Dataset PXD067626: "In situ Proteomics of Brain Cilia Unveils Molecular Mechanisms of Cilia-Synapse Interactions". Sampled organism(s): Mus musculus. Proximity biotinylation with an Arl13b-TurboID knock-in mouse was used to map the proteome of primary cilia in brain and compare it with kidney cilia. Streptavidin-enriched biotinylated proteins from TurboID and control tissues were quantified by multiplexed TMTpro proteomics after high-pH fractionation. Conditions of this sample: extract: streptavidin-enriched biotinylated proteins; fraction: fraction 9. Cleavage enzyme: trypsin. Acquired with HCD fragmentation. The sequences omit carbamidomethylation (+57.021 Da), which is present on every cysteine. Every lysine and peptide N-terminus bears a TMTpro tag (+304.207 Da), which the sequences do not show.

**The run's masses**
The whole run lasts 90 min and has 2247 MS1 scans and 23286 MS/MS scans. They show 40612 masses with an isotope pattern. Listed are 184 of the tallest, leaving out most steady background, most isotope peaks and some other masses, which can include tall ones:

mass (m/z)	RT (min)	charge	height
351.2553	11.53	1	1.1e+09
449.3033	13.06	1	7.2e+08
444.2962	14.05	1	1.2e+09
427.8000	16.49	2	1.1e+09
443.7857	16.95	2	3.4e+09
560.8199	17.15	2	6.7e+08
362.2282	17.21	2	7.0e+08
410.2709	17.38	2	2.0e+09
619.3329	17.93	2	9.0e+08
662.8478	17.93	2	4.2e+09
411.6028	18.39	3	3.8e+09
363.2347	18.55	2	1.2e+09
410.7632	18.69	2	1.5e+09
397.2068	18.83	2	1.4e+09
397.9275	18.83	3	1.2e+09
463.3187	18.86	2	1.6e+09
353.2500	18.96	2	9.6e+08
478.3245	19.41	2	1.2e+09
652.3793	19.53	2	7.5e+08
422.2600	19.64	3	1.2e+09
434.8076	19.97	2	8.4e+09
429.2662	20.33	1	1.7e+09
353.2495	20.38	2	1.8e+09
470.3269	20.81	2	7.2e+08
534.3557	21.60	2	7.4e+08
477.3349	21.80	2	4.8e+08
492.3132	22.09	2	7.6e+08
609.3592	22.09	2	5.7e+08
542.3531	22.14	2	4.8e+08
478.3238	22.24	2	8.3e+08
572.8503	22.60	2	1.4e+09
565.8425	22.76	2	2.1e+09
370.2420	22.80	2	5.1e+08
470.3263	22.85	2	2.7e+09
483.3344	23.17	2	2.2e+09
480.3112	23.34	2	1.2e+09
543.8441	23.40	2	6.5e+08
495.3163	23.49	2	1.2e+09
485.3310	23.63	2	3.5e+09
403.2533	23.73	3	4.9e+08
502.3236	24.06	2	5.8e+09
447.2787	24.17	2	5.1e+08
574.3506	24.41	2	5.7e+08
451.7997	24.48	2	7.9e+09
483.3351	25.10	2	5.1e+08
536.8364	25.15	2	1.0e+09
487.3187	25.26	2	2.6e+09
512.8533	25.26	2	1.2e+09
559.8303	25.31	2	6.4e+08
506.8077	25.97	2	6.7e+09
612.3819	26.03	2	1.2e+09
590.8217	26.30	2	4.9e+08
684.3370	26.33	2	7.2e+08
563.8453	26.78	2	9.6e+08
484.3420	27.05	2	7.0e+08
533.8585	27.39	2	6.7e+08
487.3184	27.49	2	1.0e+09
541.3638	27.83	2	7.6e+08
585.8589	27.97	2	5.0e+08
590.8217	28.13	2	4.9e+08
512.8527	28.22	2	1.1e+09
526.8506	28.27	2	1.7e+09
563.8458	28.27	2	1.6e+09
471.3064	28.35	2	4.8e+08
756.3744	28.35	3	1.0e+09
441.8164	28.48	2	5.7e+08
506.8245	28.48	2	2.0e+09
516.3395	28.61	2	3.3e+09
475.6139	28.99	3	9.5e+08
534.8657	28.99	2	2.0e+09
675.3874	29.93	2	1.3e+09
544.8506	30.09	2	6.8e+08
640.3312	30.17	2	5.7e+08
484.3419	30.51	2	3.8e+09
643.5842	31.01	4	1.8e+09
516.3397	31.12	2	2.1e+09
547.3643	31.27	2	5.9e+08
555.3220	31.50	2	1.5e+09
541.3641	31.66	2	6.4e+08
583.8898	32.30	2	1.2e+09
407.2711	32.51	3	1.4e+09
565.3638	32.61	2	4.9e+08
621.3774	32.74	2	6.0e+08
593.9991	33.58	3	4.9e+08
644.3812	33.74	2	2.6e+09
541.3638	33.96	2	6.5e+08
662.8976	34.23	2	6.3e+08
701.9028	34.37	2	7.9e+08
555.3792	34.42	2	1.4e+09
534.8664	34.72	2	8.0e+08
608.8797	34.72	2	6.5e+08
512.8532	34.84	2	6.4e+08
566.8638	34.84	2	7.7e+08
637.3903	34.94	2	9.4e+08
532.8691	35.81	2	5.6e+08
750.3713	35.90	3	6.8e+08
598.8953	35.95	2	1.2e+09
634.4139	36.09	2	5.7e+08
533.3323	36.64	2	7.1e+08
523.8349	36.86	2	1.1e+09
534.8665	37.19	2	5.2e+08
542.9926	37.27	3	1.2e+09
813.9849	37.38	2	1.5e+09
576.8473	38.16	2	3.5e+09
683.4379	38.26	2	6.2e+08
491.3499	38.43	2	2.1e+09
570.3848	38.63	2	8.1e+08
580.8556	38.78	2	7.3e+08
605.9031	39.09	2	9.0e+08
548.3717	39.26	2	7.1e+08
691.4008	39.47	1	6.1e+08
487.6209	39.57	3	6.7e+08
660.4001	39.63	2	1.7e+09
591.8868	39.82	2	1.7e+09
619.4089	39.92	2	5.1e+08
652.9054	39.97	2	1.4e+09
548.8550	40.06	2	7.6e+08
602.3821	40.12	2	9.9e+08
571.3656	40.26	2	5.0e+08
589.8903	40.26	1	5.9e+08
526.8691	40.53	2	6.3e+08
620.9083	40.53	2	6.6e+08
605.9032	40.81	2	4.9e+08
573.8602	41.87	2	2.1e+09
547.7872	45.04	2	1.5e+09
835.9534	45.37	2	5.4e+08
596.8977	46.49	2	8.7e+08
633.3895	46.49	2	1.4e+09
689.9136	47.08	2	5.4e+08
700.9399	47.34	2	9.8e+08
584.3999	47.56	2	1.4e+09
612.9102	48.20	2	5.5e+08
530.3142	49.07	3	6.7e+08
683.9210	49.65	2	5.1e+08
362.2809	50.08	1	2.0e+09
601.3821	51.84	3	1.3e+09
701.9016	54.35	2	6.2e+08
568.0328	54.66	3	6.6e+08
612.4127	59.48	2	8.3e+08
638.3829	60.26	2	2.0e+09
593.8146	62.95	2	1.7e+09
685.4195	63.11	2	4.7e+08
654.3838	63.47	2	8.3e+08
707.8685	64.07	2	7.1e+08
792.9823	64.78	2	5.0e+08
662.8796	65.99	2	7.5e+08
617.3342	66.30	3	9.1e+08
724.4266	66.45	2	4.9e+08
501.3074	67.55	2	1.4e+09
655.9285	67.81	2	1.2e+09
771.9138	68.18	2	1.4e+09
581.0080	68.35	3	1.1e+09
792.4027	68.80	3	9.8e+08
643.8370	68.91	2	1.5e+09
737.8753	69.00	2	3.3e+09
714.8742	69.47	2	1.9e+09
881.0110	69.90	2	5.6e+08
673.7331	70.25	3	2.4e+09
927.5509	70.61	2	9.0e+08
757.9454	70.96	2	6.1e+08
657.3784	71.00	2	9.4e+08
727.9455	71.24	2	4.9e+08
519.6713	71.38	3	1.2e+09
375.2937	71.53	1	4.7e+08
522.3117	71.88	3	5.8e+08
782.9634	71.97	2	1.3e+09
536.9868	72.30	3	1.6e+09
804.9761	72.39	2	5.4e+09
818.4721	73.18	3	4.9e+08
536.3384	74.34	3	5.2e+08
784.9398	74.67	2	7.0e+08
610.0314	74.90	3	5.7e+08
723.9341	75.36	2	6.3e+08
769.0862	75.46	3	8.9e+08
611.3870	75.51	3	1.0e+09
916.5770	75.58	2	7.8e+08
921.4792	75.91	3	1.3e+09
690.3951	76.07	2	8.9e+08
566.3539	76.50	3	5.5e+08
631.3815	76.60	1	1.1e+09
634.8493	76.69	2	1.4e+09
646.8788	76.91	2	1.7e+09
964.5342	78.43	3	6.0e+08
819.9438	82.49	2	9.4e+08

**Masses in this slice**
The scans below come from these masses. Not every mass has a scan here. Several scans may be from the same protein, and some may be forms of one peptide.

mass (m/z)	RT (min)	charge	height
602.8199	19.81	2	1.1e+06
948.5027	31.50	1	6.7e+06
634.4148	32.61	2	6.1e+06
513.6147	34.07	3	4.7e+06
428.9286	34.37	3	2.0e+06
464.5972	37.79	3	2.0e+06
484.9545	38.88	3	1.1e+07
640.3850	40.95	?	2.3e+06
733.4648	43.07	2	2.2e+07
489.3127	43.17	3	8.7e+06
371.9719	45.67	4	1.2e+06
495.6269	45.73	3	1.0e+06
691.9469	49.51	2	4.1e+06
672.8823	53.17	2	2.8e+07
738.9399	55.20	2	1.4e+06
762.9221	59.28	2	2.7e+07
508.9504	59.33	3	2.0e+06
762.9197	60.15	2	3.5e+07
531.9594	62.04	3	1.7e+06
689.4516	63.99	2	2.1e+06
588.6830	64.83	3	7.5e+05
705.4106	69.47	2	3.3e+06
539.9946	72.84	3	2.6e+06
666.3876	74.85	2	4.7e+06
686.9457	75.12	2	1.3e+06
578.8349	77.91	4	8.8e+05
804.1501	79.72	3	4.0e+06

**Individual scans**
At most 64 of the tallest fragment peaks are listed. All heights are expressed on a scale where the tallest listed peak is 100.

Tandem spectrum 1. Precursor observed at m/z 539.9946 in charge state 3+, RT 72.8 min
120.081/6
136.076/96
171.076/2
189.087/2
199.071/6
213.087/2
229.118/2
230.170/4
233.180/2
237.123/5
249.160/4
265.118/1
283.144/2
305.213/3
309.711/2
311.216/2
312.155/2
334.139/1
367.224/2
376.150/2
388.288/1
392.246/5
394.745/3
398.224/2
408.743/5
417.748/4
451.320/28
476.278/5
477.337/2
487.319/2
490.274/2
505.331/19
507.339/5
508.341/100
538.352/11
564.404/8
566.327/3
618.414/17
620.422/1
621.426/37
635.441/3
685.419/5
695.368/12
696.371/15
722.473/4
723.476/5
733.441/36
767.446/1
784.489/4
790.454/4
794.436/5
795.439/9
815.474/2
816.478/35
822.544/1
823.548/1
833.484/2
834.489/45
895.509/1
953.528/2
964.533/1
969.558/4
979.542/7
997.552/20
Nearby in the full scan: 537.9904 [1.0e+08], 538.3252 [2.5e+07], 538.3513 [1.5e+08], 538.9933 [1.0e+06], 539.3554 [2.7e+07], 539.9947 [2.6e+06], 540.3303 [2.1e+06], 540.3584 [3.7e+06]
Peptide matches:
1. SILDTYLGK, probability 0.99
Source protein: T-complex protein 1 subunit theta (Cct8, P42932)
Assigned peaks:
imm(Y)	136.076
internal-LD	229.118
internal-TY-CO	237.123
internal-TY	265.118
cleaved tag	305.213
y3++	311.216
b1	392.246
y1	451.320
a2	477.337
b2-H2O	487.319
b2	505.331
y2	508.341
b3	618.414
y3	621.426
b4	733.441
y4	784.489
b5-H2O	816.478
b5	834.489
a6	969.558
b6-H2O	979.542
b6	997.552

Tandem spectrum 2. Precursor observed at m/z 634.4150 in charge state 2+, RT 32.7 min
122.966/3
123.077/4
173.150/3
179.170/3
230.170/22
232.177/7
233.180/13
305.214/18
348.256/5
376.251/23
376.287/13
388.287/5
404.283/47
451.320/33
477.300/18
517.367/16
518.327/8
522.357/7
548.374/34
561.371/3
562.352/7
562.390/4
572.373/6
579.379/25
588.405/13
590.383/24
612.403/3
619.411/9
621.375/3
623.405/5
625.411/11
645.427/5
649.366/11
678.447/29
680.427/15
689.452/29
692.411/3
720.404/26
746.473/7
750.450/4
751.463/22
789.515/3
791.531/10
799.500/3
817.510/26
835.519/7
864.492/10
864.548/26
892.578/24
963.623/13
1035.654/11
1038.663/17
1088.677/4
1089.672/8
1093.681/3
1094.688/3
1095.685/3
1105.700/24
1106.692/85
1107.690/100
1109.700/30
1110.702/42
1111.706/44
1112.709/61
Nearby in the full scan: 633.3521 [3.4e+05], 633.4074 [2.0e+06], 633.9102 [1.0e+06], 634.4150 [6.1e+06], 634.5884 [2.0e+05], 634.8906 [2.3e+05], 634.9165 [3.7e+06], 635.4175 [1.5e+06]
Peptide matches:
1. VIAGTAK, probability 0.99
Source protein: Mitochondrial inner membrane m-AAA protease component paraplegin (Spg7, Q3ULF4)
Assigned peaks:
cleaved tag	305.214
a1	376.287
b1	404.283
y1	451.320
b2	517.367
y2	522.357
b3	588.405
y3	623.405
precursor-H2O++	625.411
b4	645.427
y4	680.427
b5	746.473
y5	751.463
a6	789.515
b6-H2O	799.500
b6	817.510
y6	864.548

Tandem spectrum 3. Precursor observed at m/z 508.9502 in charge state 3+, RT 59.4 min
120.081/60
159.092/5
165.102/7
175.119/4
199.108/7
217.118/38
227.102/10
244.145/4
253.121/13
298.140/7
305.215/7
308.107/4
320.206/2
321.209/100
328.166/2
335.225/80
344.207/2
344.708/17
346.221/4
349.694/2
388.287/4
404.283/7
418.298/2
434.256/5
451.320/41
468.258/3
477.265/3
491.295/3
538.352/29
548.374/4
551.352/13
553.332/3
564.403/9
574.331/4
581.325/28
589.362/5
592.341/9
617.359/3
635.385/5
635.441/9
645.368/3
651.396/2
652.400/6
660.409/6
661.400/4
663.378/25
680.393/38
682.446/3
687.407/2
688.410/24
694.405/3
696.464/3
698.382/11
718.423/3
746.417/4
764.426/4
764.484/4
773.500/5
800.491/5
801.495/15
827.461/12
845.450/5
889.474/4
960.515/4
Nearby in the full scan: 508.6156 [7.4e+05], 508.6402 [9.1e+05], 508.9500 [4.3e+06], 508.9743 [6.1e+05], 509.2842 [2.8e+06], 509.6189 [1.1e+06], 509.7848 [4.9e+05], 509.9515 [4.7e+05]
Peptide matches:
1. EFVFCSK, probability 0.98
Source protein: Large ribosomal subunit protein bL35m (Mrpl35, Q9CQL6)
Assigned peaks:
imm(F)	120.081
cleaved tag	305.215
y3++	349.694
b1	434.256
y1	451.320
y2	538.352
a2	553.332
b2	581.325
a3	652.400
b3	680.393
y3	698.382
b4	827.461
y4	845.450

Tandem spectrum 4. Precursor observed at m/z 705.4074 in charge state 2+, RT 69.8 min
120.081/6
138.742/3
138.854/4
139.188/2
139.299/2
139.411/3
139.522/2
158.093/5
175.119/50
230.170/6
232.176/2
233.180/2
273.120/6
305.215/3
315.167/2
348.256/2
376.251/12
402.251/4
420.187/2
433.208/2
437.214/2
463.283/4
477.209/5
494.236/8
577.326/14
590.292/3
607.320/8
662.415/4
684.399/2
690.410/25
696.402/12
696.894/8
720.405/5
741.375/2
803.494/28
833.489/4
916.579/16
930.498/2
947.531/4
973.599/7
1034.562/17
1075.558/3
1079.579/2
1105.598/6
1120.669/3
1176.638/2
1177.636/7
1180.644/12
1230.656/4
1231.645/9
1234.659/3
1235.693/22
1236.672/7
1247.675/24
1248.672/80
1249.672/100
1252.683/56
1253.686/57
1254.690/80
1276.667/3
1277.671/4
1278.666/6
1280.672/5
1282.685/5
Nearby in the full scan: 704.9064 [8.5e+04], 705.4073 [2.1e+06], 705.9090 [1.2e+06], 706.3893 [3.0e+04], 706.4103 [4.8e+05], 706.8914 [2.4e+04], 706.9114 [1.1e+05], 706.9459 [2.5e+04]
Peptide matches:
1. ASNLLLGFDR, probability 0.99
Source protein: Sortilin-related receptor (Sorl1, O88307)
Assigned peaks:
imm(F)	120.081
y1-NH3	158.093
y1	175.119
y2-NH3	273.120
cleaved tag	305.215
internal-SNL	315.167
a1	348.256
b1	376.251
y3-NH3	420.187
internal-LGFD	433.208
y3	437.214
b2	463.283
y4-NH3	477.209
y4	494.236
b3	577.326
y5-NH3	590.292
y5	607.320
a4	662.415
b4	690.410
precursor-H2O++	696.402
precursor-NH3++	696.894
y6	720.405
b5	803.494
y7	833.489
b6	916.579
y8-NH3	930.498
y8	947.531
b7	973.599
y9	1034.562
b8	1120.669
b9	1235.693

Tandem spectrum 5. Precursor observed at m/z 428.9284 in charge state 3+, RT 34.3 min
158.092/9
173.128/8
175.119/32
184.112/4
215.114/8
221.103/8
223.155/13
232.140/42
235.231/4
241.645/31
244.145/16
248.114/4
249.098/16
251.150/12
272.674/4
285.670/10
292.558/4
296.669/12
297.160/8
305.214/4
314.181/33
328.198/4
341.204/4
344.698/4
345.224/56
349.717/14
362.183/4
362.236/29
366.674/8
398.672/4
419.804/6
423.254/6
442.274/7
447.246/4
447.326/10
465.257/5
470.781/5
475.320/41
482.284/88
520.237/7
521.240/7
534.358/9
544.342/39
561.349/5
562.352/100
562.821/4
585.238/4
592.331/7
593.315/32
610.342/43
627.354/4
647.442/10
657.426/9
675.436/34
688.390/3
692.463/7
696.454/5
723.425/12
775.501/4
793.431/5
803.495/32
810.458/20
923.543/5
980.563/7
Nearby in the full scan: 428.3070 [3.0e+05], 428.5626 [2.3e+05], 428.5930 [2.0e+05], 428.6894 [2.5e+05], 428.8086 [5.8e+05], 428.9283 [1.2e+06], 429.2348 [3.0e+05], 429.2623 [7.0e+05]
Peptide matches:
1. GLSLQHIGR, probability 0.99
Source protein: ERI1 exoribonuclease 3 (Eri3, Q8C460)
Assigned peaks:
y1-NH3	158.092
y1	175.119
y2-NH3	215.114
internal-HI-CO	223.155
y2	232.140
y4++	241.645
internal-HI	251.150
y5-NH3++	297.160
cleaved tag	305.214
y3-NH3	328.198
y3	345.224
b1	362.236
precursor-NH3+++	423.254
a2	447.326
y4-NH3	465.257
b6++	470.781
b2	475.320
y4	482.284
a3	534.358
b3-H2O	544.342
b3	562.352
y5-NH3	593.315
y5	610.342
a4	647.442
b4-H2O	657.426
b4	675.436
y6	723.425
a5	775.501
y7-NH3	793.431
b5	803.495
y7	810.458
y8	923.543

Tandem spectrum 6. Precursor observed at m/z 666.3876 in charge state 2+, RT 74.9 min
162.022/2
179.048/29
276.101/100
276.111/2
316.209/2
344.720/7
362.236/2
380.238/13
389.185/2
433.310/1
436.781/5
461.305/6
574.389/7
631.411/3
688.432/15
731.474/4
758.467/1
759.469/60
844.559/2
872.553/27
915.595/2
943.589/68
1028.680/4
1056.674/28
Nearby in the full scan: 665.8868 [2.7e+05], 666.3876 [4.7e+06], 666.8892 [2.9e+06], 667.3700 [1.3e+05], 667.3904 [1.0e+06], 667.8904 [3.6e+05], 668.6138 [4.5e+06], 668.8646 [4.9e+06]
Peptide matches:
1. GVLGGALAIPC, probability 0.99
Source protein: Brevican core protein (Bcan, Q61361)
Assigned peaks:
y1	179.048
y2	276.101
b1	362.236
y3	389.185
a2	433.310
b2	461.305
b3	574.389
b4	631.411
b5	688.432
a6	731.474
b6	759.469
a7	844.559
b7	872.553
a8	915.595
b8	943.589
a9	1028.680
b9	1056.674

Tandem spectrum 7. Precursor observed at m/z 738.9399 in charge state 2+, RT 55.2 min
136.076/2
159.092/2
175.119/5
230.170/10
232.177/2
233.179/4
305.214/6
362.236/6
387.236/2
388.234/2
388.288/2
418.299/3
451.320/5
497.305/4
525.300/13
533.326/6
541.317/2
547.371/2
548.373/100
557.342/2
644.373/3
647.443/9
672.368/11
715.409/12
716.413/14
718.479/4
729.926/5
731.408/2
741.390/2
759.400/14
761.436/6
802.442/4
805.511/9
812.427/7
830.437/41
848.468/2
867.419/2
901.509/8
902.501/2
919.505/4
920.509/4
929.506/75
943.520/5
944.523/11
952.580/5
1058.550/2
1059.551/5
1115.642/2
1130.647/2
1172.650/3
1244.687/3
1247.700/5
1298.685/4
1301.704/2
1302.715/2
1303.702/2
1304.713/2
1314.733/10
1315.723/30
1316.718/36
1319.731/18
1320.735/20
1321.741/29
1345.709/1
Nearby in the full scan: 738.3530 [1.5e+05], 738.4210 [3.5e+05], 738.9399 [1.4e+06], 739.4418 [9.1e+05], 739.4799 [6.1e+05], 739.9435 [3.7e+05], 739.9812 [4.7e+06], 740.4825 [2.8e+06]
Peptide matches:
1. GYFSAVPK, probability 0.99
Source protein: Rab GTPase-activating protein 1 (Rabgap1, A2AWA9)
Assigned peaks:
imm(Y)	136.076
cleaved tag	305.214
b1	362.236
y1	451.320
a2	497.305
b2	525.300
y2	548.373
a3	644.373
y3	647.443
b3	672.368
y4	718.479
a4	731.408
b4-H2O	741.390
b4	759.400
a5	802.442
y5	805.511
b5-H2O	812.427
b5	830.437
a6	901.509
b6	929.506
y6	952.580
y7	1115.642

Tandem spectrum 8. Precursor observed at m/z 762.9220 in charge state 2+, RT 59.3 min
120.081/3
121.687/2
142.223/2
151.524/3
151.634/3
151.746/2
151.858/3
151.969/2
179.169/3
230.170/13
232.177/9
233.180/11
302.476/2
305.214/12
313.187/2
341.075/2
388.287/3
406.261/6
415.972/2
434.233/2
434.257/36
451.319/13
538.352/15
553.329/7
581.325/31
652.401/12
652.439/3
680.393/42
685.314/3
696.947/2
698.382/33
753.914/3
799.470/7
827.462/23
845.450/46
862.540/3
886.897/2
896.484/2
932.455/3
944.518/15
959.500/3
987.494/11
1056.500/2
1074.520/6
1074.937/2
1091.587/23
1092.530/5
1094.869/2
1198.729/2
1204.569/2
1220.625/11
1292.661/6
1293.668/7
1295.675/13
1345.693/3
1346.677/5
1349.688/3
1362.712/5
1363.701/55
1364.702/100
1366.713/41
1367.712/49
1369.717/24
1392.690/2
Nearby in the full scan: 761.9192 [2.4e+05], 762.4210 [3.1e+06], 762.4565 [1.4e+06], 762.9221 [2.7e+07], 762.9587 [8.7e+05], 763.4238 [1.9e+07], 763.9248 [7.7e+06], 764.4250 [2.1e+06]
The same neutral mass as scan 3, in a different charge state and at about the same time. Shared peaks include that scan's b1, b2, b3, b4, y1, y2, y3 and y4.
Peptide matches:
1. EFVFCSK, probability 0.99
Source protein: Large ribosomal subunit protein bL35m (Mrpl35, Q9CQL6)
Assigned peaks:
imm(F)	120.081
cleaved tag	305.214
a1	406.261
b1	434.257
y1	451.319
y2	538.352
a2	553.329
b2	581.325
a3	652.401
b3	680.393
y3	698.382
precursor-H2O++	753.914
a4	799.470
b4	827.462
y4	845.450
y5	944.518
a5	959.500
b5	987.494
b6	1074.520
y6	1091.587

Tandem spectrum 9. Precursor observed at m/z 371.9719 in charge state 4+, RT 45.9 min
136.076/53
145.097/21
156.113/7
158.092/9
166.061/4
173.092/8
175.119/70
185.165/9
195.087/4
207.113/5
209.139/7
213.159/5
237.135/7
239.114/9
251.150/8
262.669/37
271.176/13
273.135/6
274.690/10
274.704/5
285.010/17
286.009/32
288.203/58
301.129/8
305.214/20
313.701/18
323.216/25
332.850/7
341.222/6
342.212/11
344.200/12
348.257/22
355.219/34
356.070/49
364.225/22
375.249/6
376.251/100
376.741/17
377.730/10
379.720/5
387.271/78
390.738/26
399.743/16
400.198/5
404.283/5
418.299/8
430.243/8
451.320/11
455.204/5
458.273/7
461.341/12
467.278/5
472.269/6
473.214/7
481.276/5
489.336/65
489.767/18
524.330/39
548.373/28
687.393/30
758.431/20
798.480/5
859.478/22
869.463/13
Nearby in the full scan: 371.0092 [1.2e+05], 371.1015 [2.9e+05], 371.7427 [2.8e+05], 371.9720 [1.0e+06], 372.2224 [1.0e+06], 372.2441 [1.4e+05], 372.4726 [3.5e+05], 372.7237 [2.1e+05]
Peptide matches:
1. ALHTAYHVLR, probability 0.99
Source protein: DENN domain-containing protein 4B (Dennd4b, Q3U1Y4)
Assigned peaks:
imm(Y)	136.076
internal-TA-CO	145.097
y1-NH3	158.092
internal-TA	173.092
y1	175.119
internal-VL-CO	185.165
internal-HV-CO	209.139
internal-VL	213.159
internal-HV	237.135
internal-HT	239.114
internal-LH	251.150
y4++	262.669
y2-NH3	271.176
internal-YH-CO	273.135
y2	288.203
internal-YH	301.129
cleaved tag	305.214
b3++	313.701
y8+++	332.850
y5++	344.200
a1	348.257
b4-H2O++	355.219
b4++	364.225
b1	376.251
y6++	379.720
y3	387.271
b5-H2O++	390.738
b5++	399.743
internal-YHV	400.198
y7++	430.243
a2	461.341
b6-H2O++	472.269
internal-HTAY	473.214
b6++	481.276
b2	489.336
y8-H2O++	489.767
y4	524.330
y5	687.393
y6	758.431
b5	798.480
y7	859.478

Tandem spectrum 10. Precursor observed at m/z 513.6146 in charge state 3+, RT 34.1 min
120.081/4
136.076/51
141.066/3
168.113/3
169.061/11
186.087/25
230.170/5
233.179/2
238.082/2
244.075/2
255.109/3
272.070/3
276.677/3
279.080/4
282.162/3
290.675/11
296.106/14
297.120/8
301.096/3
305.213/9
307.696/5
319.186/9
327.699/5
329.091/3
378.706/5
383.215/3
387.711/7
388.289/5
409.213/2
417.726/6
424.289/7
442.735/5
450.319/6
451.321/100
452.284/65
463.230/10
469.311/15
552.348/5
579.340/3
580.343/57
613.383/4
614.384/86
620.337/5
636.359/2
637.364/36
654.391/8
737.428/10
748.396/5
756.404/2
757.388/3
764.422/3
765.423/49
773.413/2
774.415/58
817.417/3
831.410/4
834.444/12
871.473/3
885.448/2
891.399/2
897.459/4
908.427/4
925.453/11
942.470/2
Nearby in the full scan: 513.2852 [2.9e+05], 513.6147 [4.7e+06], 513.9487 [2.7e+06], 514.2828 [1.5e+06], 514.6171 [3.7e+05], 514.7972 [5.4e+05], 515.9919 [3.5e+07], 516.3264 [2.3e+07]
Peptide matches:
1. FQGQCYK, probability 0.99
Source protein: Versican core protein (Vcan, Q62059)
Assigned peaks:
imm(F)	120.081
imm(Y)	136.076
internal-QG	186.087
cleaved tag	305.213
y2++	307.696
y3++	387.711
a1	424.289
y1	451.321
b1	452.284
a2	552.348
b2	580.343
y2	614.384
b3-NH3	620.337
b3	637.364
a4	737.428
b4-NH3	748.396
y3-H2O	756.404
y3-NH3	757.388
b4	765.423
y3	774.415
y4-NH3	885.448
a5	897.459
b5-NH3	908.427
b5	925.453
y5-NH3	942.470

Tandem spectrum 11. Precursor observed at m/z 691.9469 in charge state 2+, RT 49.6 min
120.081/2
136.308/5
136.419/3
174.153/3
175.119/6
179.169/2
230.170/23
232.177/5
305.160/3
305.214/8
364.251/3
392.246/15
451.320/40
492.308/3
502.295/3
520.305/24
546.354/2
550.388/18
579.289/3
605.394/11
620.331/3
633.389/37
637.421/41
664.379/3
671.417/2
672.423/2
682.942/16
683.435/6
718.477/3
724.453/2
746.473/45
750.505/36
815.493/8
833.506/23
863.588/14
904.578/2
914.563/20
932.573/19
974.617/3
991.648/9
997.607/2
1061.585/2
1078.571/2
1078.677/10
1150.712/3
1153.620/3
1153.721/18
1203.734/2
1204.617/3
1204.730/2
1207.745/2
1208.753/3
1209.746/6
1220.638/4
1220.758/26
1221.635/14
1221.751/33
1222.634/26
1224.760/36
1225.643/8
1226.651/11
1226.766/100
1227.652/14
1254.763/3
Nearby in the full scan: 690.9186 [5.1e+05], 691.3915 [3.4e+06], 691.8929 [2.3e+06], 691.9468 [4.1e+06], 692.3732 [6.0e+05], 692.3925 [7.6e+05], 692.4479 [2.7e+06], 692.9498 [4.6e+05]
Peptide matches:
1. SQILSVK, probability 0.99
Assigned peaks:
cleaved tag	305.214
a1	364.251
b1	392.246
y1	451.320
a2	492.308
b2-H2O	502.295
b2	520.305
y2	550.388
a3	605.394
b3	633.389
y3	637.421
precursor-H2O++	682.942
precursor-NH3++	683.435
a4	718.477
b4	746.473
y4	750.505
b5-H2O	815.493
b5	833.506
y5	863.588
a6	904.578
b6-H2O	914.563
b6	932.573
y6-NH3	974.617
y6	991.648

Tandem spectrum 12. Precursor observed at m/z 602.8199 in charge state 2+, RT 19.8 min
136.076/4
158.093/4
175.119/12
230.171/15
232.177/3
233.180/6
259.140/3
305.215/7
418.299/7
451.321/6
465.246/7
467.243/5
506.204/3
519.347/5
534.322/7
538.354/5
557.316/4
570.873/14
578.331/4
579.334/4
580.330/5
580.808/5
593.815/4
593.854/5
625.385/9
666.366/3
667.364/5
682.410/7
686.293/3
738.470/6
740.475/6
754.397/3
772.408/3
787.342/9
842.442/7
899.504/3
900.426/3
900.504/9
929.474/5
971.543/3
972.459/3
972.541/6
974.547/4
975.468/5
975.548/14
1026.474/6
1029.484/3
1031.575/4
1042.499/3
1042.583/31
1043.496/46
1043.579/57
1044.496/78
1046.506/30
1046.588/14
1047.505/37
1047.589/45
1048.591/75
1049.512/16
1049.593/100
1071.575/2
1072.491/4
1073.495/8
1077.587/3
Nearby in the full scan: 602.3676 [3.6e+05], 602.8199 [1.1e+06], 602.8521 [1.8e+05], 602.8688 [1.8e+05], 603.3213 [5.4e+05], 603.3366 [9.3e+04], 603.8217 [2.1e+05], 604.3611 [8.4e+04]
Peptide matches:
1. LTYCSTR, probability 0.85
2. another sequence or form, probability 0.15
Source protein: Large ribosomal subunit protein bL35m (Mrpl35, Q9CQL6)
Assigned peaks:
imm(Y)	136.076
y1-NH3	158.093
y1	175.119
y2-NH3	259.140
cleaved tag	305.215
b1	418.299
y4-NH3	506.204
b2	519.347
precursor-H2O++	593.815
b3	682.410
y5	686.293
y6	787.342
b4	842.442
b5	929.474

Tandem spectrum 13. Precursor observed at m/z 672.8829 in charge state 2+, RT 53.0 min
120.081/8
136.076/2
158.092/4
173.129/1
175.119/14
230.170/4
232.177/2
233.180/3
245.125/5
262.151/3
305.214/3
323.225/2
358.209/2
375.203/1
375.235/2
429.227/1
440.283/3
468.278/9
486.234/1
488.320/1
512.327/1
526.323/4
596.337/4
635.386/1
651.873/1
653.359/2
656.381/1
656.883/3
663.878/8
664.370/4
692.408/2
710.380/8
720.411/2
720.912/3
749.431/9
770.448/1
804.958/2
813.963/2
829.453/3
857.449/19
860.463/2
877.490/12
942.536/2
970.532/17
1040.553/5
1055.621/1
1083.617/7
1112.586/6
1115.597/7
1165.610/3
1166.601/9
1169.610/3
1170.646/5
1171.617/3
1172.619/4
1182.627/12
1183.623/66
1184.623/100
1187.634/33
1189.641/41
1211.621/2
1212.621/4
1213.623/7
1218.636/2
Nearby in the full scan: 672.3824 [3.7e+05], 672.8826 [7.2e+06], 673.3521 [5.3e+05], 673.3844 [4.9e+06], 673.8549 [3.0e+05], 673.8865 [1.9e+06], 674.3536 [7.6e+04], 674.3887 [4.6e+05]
Peptide matches:
1. YQGGFLISR, probability 0.99
Source protein: Puromycin-sensitive aminopeptidase (Npepps, Q11011)
Assigned peaks:
imm(F)	120.081
imm(Y)	136.076
y1-NH3	158.092
y1	175.119
y2-NH3	245.125
y2	262.151
cleaved tag	305.214
y3-NH3	358.209
internal-GGFL	375.203
y3	375.235
a1	440.283
b1	468.278
y4	488.320
b2	596.337
y5	635.386
b3	653.359
precursor-H2O++	663.878
precursor-NH3++	664.370
y6	692.408
b4	710.380
y7	749.431
a5	829.453
b5	857.449
y8-NH3	860.463
y8	877.490
a6	942.536
b6	970.532
a7	1055.621
b7	1083.617
b8	1170.646

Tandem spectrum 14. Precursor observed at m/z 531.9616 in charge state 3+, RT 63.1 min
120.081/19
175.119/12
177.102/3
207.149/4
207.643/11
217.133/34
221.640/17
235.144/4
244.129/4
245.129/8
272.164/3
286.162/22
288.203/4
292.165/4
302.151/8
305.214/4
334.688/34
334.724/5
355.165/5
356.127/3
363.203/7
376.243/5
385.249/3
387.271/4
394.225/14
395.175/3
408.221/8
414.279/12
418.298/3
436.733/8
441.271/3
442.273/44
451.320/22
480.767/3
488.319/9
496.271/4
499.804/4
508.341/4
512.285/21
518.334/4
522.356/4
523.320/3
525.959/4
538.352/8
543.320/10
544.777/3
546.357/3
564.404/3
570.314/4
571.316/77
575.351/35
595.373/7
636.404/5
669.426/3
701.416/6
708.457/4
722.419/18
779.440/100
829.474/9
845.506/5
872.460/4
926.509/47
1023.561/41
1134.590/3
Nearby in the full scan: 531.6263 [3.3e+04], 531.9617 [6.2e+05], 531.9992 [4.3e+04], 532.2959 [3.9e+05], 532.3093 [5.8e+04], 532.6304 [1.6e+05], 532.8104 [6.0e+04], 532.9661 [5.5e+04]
Peptide matches:
1. HEPFGFSTVLR, probability 0.99
Source protein: Sortilin-related receptor (Sorl1, O88307)
Assigned peaks:
imm(F)	120.081
y1	175.119
internal-PF-CO	217.133
b1++	221.640
internal-PF	245.129
b2++	286.162
y2	288.203
internal-PFG	302.151
cleaved tag	305.214
b3++	334.688
y3	387.271
b4++	408.221
a1	414.279
b5++	436.733
b1	442.273
y4	488.319
y9++	512.285
precursor-H2O+++	525.959
a2	543.320
b7-H2O++	544.777
b2	571.316
y5	575.351
y6	722.419
y7	779.440
b5	872.460
y8	926.509
y9	1023.561
y10-H2O	1134.590

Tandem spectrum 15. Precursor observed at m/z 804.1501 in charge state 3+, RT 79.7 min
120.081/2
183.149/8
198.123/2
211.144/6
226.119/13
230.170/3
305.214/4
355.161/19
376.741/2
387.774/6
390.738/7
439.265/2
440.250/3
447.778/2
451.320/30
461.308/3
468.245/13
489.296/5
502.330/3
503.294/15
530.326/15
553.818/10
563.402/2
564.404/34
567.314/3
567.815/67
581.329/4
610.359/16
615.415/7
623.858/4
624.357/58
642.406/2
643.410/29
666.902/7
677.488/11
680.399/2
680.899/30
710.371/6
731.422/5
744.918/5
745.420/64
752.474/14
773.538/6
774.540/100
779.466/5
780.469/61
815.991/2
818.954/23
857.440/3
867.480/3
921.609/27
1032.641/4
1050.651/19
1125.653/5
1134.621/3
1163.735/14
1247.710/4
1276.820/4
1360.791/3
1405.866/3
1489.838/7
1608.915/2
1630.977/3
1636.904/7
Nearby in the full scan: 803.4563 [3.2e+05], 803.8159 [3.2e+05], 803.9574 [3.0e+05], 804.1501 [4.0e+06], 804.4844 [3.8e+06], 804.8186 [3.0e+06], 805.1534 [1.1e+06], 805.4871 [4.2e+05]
Peptide matches:
1. PQIHPQEIIEFPILK, probability 0.99
Source protein: ERI1 exoribonuclease 3 (Eri3, Q8C460)
Assigned peaks:
imm(F)	120.081
internal-PI-CO	183.149
internal-PQ-CO	198.123
internal-PI	211.144
internal-PQ	226.119
cleaved tag	305.214
internal-PQE	355.161
y4++	387.774
b4++	390.738
b5++	439.265
y1	451.320
y5++	461.308
internal-PQEI	468.245
a2	502.330
b6++	503.294
b2	530.326
y2	564.404
b7++	567.815
internal-PQEII	581.329
a3	615.415
b8++	624.357
b3	643.410
y3	677.488
b9++	680.899
internal-PQEIIE	710.371
b10++	745.420
a4	752.474
y4	774.540
b4	780.469
y11++	815.991
b11++	818.954
b12++	867.480
y5	921.609
y6-H2O	1032.641
y6	1050.651
b7	1134.621
y7	1163.735
b8	1247.710
y8	1276.820
b9	1360.791
y9	1405.866
b10	1489.838
a11	1608.915
y11	1630.977
b11	1636.904

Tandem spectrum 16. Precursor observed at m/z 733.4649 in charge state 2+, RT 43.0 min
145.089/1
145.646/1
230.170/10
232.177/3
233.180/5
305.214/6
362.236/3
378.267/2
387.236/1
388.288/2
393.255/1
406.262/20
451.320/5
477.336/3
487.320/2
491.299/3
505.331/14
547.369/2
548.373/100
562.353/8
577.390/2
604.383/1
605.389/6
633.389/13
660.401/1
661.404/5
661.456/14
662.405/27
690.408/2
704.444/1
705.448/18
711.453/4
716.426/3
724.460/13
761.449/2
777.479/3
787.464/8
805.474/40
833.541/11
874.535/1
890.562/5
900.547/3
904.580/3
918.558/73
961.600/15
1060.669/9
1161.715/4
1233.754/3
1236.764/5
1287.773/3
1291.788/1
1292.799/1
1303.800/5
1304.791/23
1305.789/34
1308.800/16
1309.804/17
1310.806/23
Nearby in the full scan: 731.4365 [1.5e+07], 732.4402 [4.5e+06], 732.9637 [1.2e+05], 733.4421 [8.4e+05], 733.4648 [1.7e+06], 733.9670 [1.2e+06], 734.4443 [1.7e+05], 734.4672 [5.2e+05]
Peptide matches:
1. TVGATALPK, probability 0.99
Source protein: T-complex protein 1 subunit theta (Cct8, P42932)
Assigned peaks:
cleaved tag	305.214
a1	378.267
b1	406.262
y1	451.320
a2	477.336
b2-H2O	487.320
b2	505.331
y2	548.373
b3	562.353
b4	633.389
y3	661.456
b5-H2O	716.426
precursor-H2O++	724.460
a6	777.479
b6-H2O	787.464
b6	805.474
y5	833.541
a7	890.562
b7-H2O	900.547
y6	904.580
b7	918.558
y7	961.600
y8	1060.669

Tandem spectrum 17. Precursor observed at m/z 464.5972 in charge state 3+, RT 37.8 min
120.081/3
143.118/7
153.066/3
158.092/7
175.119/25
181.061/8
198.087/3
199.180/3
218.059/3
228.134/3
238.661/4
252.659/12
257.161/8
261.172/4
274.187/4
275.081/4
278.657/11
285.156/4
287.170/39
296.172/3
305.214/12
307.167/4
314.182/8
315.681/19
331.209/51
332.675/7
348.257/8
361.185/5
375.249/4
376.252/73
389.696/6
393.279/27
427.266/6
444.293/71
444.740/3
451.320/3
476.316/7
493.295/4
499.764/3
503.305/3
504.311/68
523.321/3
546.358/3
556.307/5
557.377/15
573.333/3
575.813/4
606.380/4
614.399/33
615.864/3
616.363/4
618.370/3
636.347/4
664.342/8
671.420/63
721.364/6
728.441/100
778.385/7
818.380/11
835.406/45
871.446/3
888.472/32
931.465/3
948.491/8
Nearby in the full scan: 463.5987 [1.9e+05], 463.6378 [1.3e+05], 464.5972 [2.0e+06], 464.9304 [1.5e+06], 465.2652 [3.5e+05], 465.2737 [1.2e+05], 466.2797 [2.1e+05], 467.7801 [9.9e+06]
Peptide matches:
1. AQCGGGLLGVR, probability 0.99
Source protein: Versican core protein (Vcan, Q62059)
Assigned peaks:
y1-NH3	158.092
y1	175.119
internal-CG	218.059
internal-GGL	228.134
y2-NH3	257.161
y2	274.187
internal-CGG	275.081
internal-GGGL	285.156
cleaved tag	305.214
y3-NH3	314.182
y3	331.209
a1	348.257
b1	376.252
y4-NH3	427.266
y4	444.293
y9++	444.740
a2	476.316
b2	504.311
y5	557.377
y6	614.399
a3	636.347
b3	664.342
y7	671.420
b4	721.364
y8	728.441
b5	778.385
b6-NH3	818.380
b6	835.406
y9-NH3	871.446
y9	888.472
b7-NH3	931.465
b7	948.491

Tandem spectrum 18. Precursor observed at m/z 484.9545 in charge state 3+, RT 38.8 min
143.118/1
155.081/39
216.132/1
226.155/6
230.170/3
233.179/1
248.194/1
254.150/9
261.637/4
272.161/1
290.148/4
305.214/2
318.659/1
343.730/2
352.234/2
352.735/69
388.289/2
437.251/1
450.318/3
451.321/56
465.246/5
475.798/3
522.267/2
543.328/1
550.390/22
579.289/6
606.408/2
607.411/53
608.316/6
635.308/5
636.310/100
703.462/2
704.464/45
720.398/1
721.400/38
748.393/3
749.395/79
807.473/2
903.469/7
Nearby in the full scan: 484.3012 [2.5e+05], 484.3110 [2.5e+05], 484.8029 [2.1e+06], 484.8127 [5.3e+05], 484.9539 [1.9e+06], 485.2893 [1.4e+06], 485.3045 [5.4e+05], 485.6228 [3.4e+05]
Peptide matches:
1. CGGGLPGVK, probability 0.99
Source protein: Brevican core protein (Bcan, Q61361)
Assigned peaks:
internal-PG	155.081
internal-PGV	254.150
cleaved tag	305.214
y4++	352.735
a1	437.251
y1	451.321
b1	465.246
b2	522.267
y2	550.390
b3	579.289
y3	607.411
a4	608.316
b4	636.310
y4	704.464
a5	721.400
b5	749.395
b7	903.469

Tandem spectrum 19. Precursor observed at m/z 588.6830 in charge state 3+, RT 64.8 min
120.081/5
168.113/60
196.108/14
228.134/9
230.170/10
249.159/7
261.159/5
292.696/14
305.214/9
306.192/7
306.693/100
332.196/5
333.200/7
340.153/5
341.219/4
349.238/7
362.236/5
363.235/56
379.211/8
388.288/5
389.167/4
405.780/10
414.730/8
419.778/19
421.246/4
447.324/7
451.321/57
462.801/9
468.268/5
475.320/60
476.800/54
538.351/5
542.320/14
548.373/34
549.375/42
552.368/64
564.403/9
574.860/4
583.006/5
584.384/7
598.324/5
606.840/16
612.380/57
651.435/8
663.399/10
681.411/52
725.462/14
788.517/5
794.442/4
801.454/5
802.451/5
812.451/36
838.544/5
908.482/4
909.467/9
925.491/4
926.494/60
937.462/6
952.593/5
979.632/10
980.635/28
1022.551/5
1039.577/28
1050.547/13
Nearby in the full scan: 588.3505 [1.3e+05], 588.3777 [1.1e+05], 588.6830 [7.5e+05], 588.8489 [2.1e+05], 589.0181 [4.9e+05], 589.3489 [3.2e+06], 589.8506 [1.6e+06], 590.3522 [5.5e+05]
Peptide matches:
1. GLHLLNMETK, probability 0.99
Source protein: Krev interaction trapped protein 1 (Krit1, Q6S5J6)
Assigned peaks:
internal-LN	228.134
cleaved tag	305.214
b3++	306.693
internal-LLN	341.219
b1	362.236
b4++	363.235
b5++	419.778
a2	447.324
y1	451.321
b2	475.320
b6++	476.800
b7++	542.320
y2	552.368
precursor-NH3+++	583.006
a3	584.384
b8-NH3++	598.324
b8++	606.840
b3	612.380
y3-H2O	663.399
y3	681.411
b4	725.462
y4-H2O	794.442
y4	812.451
b5	838.544
y5-H2O	908.482
y5-NH3	909.467
y5	926.494
b6	952.593
y6-NH3	1022.551
y6	1039.577

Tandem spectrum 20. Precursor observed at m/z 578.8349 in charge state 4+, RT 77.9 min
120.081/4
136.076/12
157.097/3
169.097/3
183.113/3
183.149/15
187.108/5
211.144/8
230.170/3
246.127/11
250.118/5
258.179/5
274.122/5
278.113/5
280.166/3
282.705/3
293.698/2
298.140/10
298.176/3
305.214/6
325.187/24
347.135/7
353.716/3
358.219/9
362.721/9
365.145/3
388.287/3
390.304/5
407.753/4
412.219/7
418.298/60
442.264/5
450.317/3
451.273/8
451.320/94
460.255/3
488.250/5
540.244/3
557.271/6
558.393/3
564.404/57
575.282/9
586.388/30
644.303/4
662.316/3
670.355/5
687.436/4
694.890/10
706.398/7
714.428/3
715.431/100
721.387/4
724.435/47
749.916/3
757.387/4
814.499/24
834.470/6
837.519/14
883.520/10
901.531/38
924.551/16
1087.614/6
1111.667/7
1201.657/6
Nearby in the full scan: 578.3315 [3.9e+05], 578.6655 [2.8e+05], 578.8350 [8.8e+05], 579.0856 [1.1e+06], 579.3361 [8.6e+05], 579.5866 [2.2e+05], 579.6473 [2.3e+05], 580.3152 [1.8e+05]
Peptide matches:
1. LPAEVSPINYSLCLK, probability 0.99
Source protein: Puromycin-sensitive aminopeptidase (Npepps, Q11011)
Assigned peaks:
imm(Y)	136.076
internal-PA	169.097
internal-PI-CO	183.149
internal-VS	187.108
internal-PI	211.144
internal-LC-CO	246.127
internal-NY-CO	250.118
internal-LC	274.122
internal-NY	278.113
internal-SPI-H2O	280.166
y2++	282.705
internal-PAE	298.140
internal-SPI	298.176
cleaved tag	305.214
internal-PIN	325.187
internal-NYS-H2O	347.135
y3++	362.721
internal-NYS	365.145
a1	390.304
internal-SPIN	412.219
b1	418.298
y1	451.320
internal-PINY	488.250
a3	558.393
y2	564.404
internal-PINYS	575.282
b3	586.388
a4	687.436
y9++	706.398
b4	715.431
y3	724.435
y10++	749.916
b5	814.499
y4	837.519
b6-H2O	883.520
b6	901.531
y5	924.551
y6	1087.614
b8	1111.667
y7	1201.657

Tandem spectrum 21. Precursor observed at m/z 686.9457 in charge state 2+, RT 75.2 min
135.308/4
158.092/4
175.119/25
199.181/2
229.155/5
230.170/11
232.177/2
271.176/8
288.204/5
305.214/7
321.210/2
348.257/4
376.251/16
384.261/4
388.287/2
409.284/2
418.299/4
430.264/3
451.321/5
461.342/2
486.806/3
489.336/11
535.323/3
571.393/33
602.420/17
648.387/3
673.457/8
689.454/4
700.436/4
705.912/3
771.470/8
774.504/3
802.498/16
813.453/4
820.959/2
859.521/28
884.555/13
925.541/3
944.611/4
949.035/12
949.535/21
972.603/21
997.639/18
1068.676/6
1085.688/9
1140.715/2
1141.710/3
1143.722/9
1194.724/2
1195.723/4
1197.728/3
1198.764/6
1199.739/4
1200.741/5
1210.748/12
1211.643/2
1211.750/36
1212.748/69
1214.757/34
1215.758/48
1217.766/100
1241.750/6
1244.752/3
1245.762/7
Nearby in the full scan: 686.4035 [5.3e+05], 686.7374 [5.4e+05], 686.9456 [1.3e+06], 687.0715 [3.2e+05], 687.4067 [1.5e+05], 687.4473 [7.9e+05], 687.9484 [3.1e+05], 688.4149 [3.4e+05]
Peptide matches:
1. ALLAEGIILR, probability 0.99
Source protein: Small ribosomal subunit protein mS23 (Mrps23, Q8VE22)
Assigned peaks:
y1-NH3	158.092
y1	175.119
y2-NH3	271.176
y2	288.204
cleaved tag	305.214
a1	348.257
b1	376.251
y3-NH3	384.261
a2	461.342
b2	489.336
y5	571.393
b3	602.420
b4	673.457
y6	700.436
y7	771.470
a5	774.504
b5	802.498
b6	859.521
y8	884.555
a7	944.611
b7	972.603
y9	997.639
b8	1085.688
b9	1198.764

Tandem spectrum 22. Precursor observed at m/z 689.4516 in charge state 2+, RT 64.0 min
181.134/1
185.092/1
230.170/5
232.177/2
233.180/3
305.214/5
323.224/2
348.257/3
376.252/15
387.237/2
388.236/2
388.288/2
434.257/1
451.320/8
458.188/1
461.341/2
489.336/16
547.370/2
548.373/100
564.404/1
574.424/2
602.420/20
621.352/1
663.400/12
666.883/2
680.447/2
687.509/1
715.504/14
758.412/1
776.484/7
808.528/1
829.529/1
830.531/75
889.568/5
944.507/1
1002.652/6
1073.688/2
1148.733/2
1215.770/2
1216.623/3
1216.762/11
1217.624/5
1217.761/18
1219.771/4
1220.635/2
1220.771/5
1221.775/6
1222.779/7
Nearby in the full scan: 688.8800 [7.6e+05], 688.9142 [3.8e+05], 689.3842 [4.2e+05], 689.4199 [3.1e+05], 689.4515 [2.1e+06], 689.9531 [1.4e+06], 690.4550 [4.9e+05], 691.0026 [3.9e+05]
Peptide matches:
1. ALLIDPK, probability 0.98
Source protein: Puromycin-sensitive aminopeptidase (Npepps, Q11011) (or a close relative)
Assigned peaks:
cleaved tag	305.214
a1	348.257
b1	376.252
y1	451.320
a2	461.341
b2	489.336
y2	548.373
a3	574.424
b3	602.420
y3	663.400
precursor-H2O++	680.447
a4	687.509
b4	715.504
y4	776.484
b5	830.531
y5	889.568
y6	1002.652

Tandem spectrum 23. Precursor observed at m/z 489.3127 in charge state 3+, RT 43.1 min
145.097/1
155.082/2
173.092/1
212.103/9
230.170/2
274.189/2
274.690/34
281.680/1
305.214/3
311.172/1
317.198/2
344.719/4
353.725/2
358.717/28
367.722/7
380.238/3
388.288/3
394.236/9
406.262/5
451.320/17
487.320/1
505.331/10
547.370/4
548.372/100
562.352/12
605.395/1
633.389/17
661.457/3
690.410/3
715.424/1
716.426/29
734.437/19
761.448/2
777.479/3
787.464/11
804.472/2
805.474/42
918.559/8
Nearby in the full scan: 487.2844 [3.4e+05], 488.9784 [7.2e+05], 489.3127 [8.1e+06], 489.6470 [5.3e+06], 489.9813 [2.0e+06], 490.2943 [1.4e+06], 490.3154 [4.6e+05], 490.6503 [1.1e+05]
The same neutral mass as scan 16, in a different charge state and at about the same time. Recurring here: that scan's b2, b3, b4, b6, b7, y1, y2 and y3.
Peptide matches:
1. TVGATALPK, probability 0.99
Source protein: T-complex protein 1 subunit theta (Cct8, P42932)
Assigned peaks:
internal-AT-CO	145.097
internal-AT-H2O	155.082
internal-AT	173.092
y2++	274.690
cleaved tag	305.214
b1	406.262
y1	451.320
b2-H2O	487.320
b2	505.331
y2	548.372
b3	562.352
a4	605.395
b4	633.389
y3	661.457
b5-H2O	716.426
b5	734.437
a6	777.479
b6-H2O	787.464
b6	805.474
b7	918.559

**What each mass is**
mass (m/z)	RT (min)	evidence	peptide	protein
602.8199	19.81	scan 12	LTYCSTR	Mrpl35
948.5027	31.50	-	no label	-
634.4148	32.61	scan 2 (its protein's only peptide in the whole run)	VIAGTAK	Spg7 (rests on one peptide)
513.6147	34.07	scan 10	FQGQCYK	Vcan
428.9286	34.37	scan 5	GLSLQHIGR	Eri3
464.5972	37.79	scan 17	AQCGGGLLGVR	Vcan
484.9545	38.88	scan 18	CGGGLPGVK	Bcan
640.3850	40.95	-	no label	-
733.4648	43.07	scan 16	TVGATALPK	Cct8
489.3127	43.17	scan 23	TVGATALPK	Cct8
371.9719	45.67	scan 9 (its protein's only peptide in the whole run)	ALHTAYHVLR	Dennd4b (rests on one peptide)
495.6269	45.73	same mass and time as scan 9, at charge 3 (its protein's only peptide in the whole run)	ALHTAYHVLR	Dennd4b (rests on one peptide)
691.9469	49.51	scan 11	SQILSVK	-
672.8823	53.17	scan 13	YQGGFLISR	Npepps
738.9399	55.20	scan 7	GYFSAVPK	Rabgap1
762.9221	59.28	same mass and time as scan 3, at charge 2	EFVFCSK	Mrpl35
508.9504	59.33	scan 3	EFVFCSK	Mrpl35
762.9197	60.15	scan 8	EFVFCSK	Mrpl35
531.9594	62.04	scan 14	HEPFGFSTVLR	Sorl1
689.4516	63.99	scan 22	ALLIDPK	Npepps (or a close relative)
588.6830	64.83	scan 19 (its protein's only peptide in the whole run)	GLHLLNMETK	Krit1 (rests on one peptide)
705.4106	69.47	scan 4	ASNLLLGFDR	Sorl1
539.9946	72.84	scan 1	SILDTYLGK	Cct8
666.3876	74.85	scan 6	GVLGGALAIPC	Bcan
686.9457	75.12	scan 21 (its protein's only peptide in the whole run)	ALLAEGIILR	Mrps23 (rests on one peptide)
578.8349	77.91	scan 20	LPAEVSPINYSLCLK	Npepps
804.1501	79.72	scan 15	PQIHPQEIIEFPILK	Eri3

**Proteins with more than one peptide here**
- Scans 1, 16 and 23: 2 peptides of T-complex protein 1 subunit theta (Cct8, P42932). These scans cover residues 327-335 and 496-504 of its 548 residues.
- Scans 3, 8 and 12: 2 peptides of Large ribosomal subunit protein bL35m (Mrpl35, Q9CQL6). These scans cover residues 94-100 and 146-152 of its 188 residues.
- Scans 4 and 14: 2 peptides of Sortilin-related receptor (Sorl1, O88307). These scans cover residues 215-224 and 269-279 of its 2215 residues.
- Scans 5 and 15: 2 peptides of ERI1 exoribonuclease 3 (Eri3, Q8C460). These scans cover residues 158-172 and 297-305 of its 337 residues.
- Scans 6 and 18: 2 peptides of Brevican core protein (Bcan, Q61361). These scans cover residues 46-56 and 321-329 of its 883 residues.
- Scans 10 and 17: 2 peptides of Versican core protein (Vcan, Q62059). These scans cover residues 313-323 and 3138-3144 of its 3357 residues.
- Scans 13, 20 and 22: 3 peptides of Puromycin-sensitive aminopeptidase (Npepps, Q11011). These scans cover residues 55-69, 331-337 and 843-851 of its 920 residues. 1 of the peptides could also come from a close relative.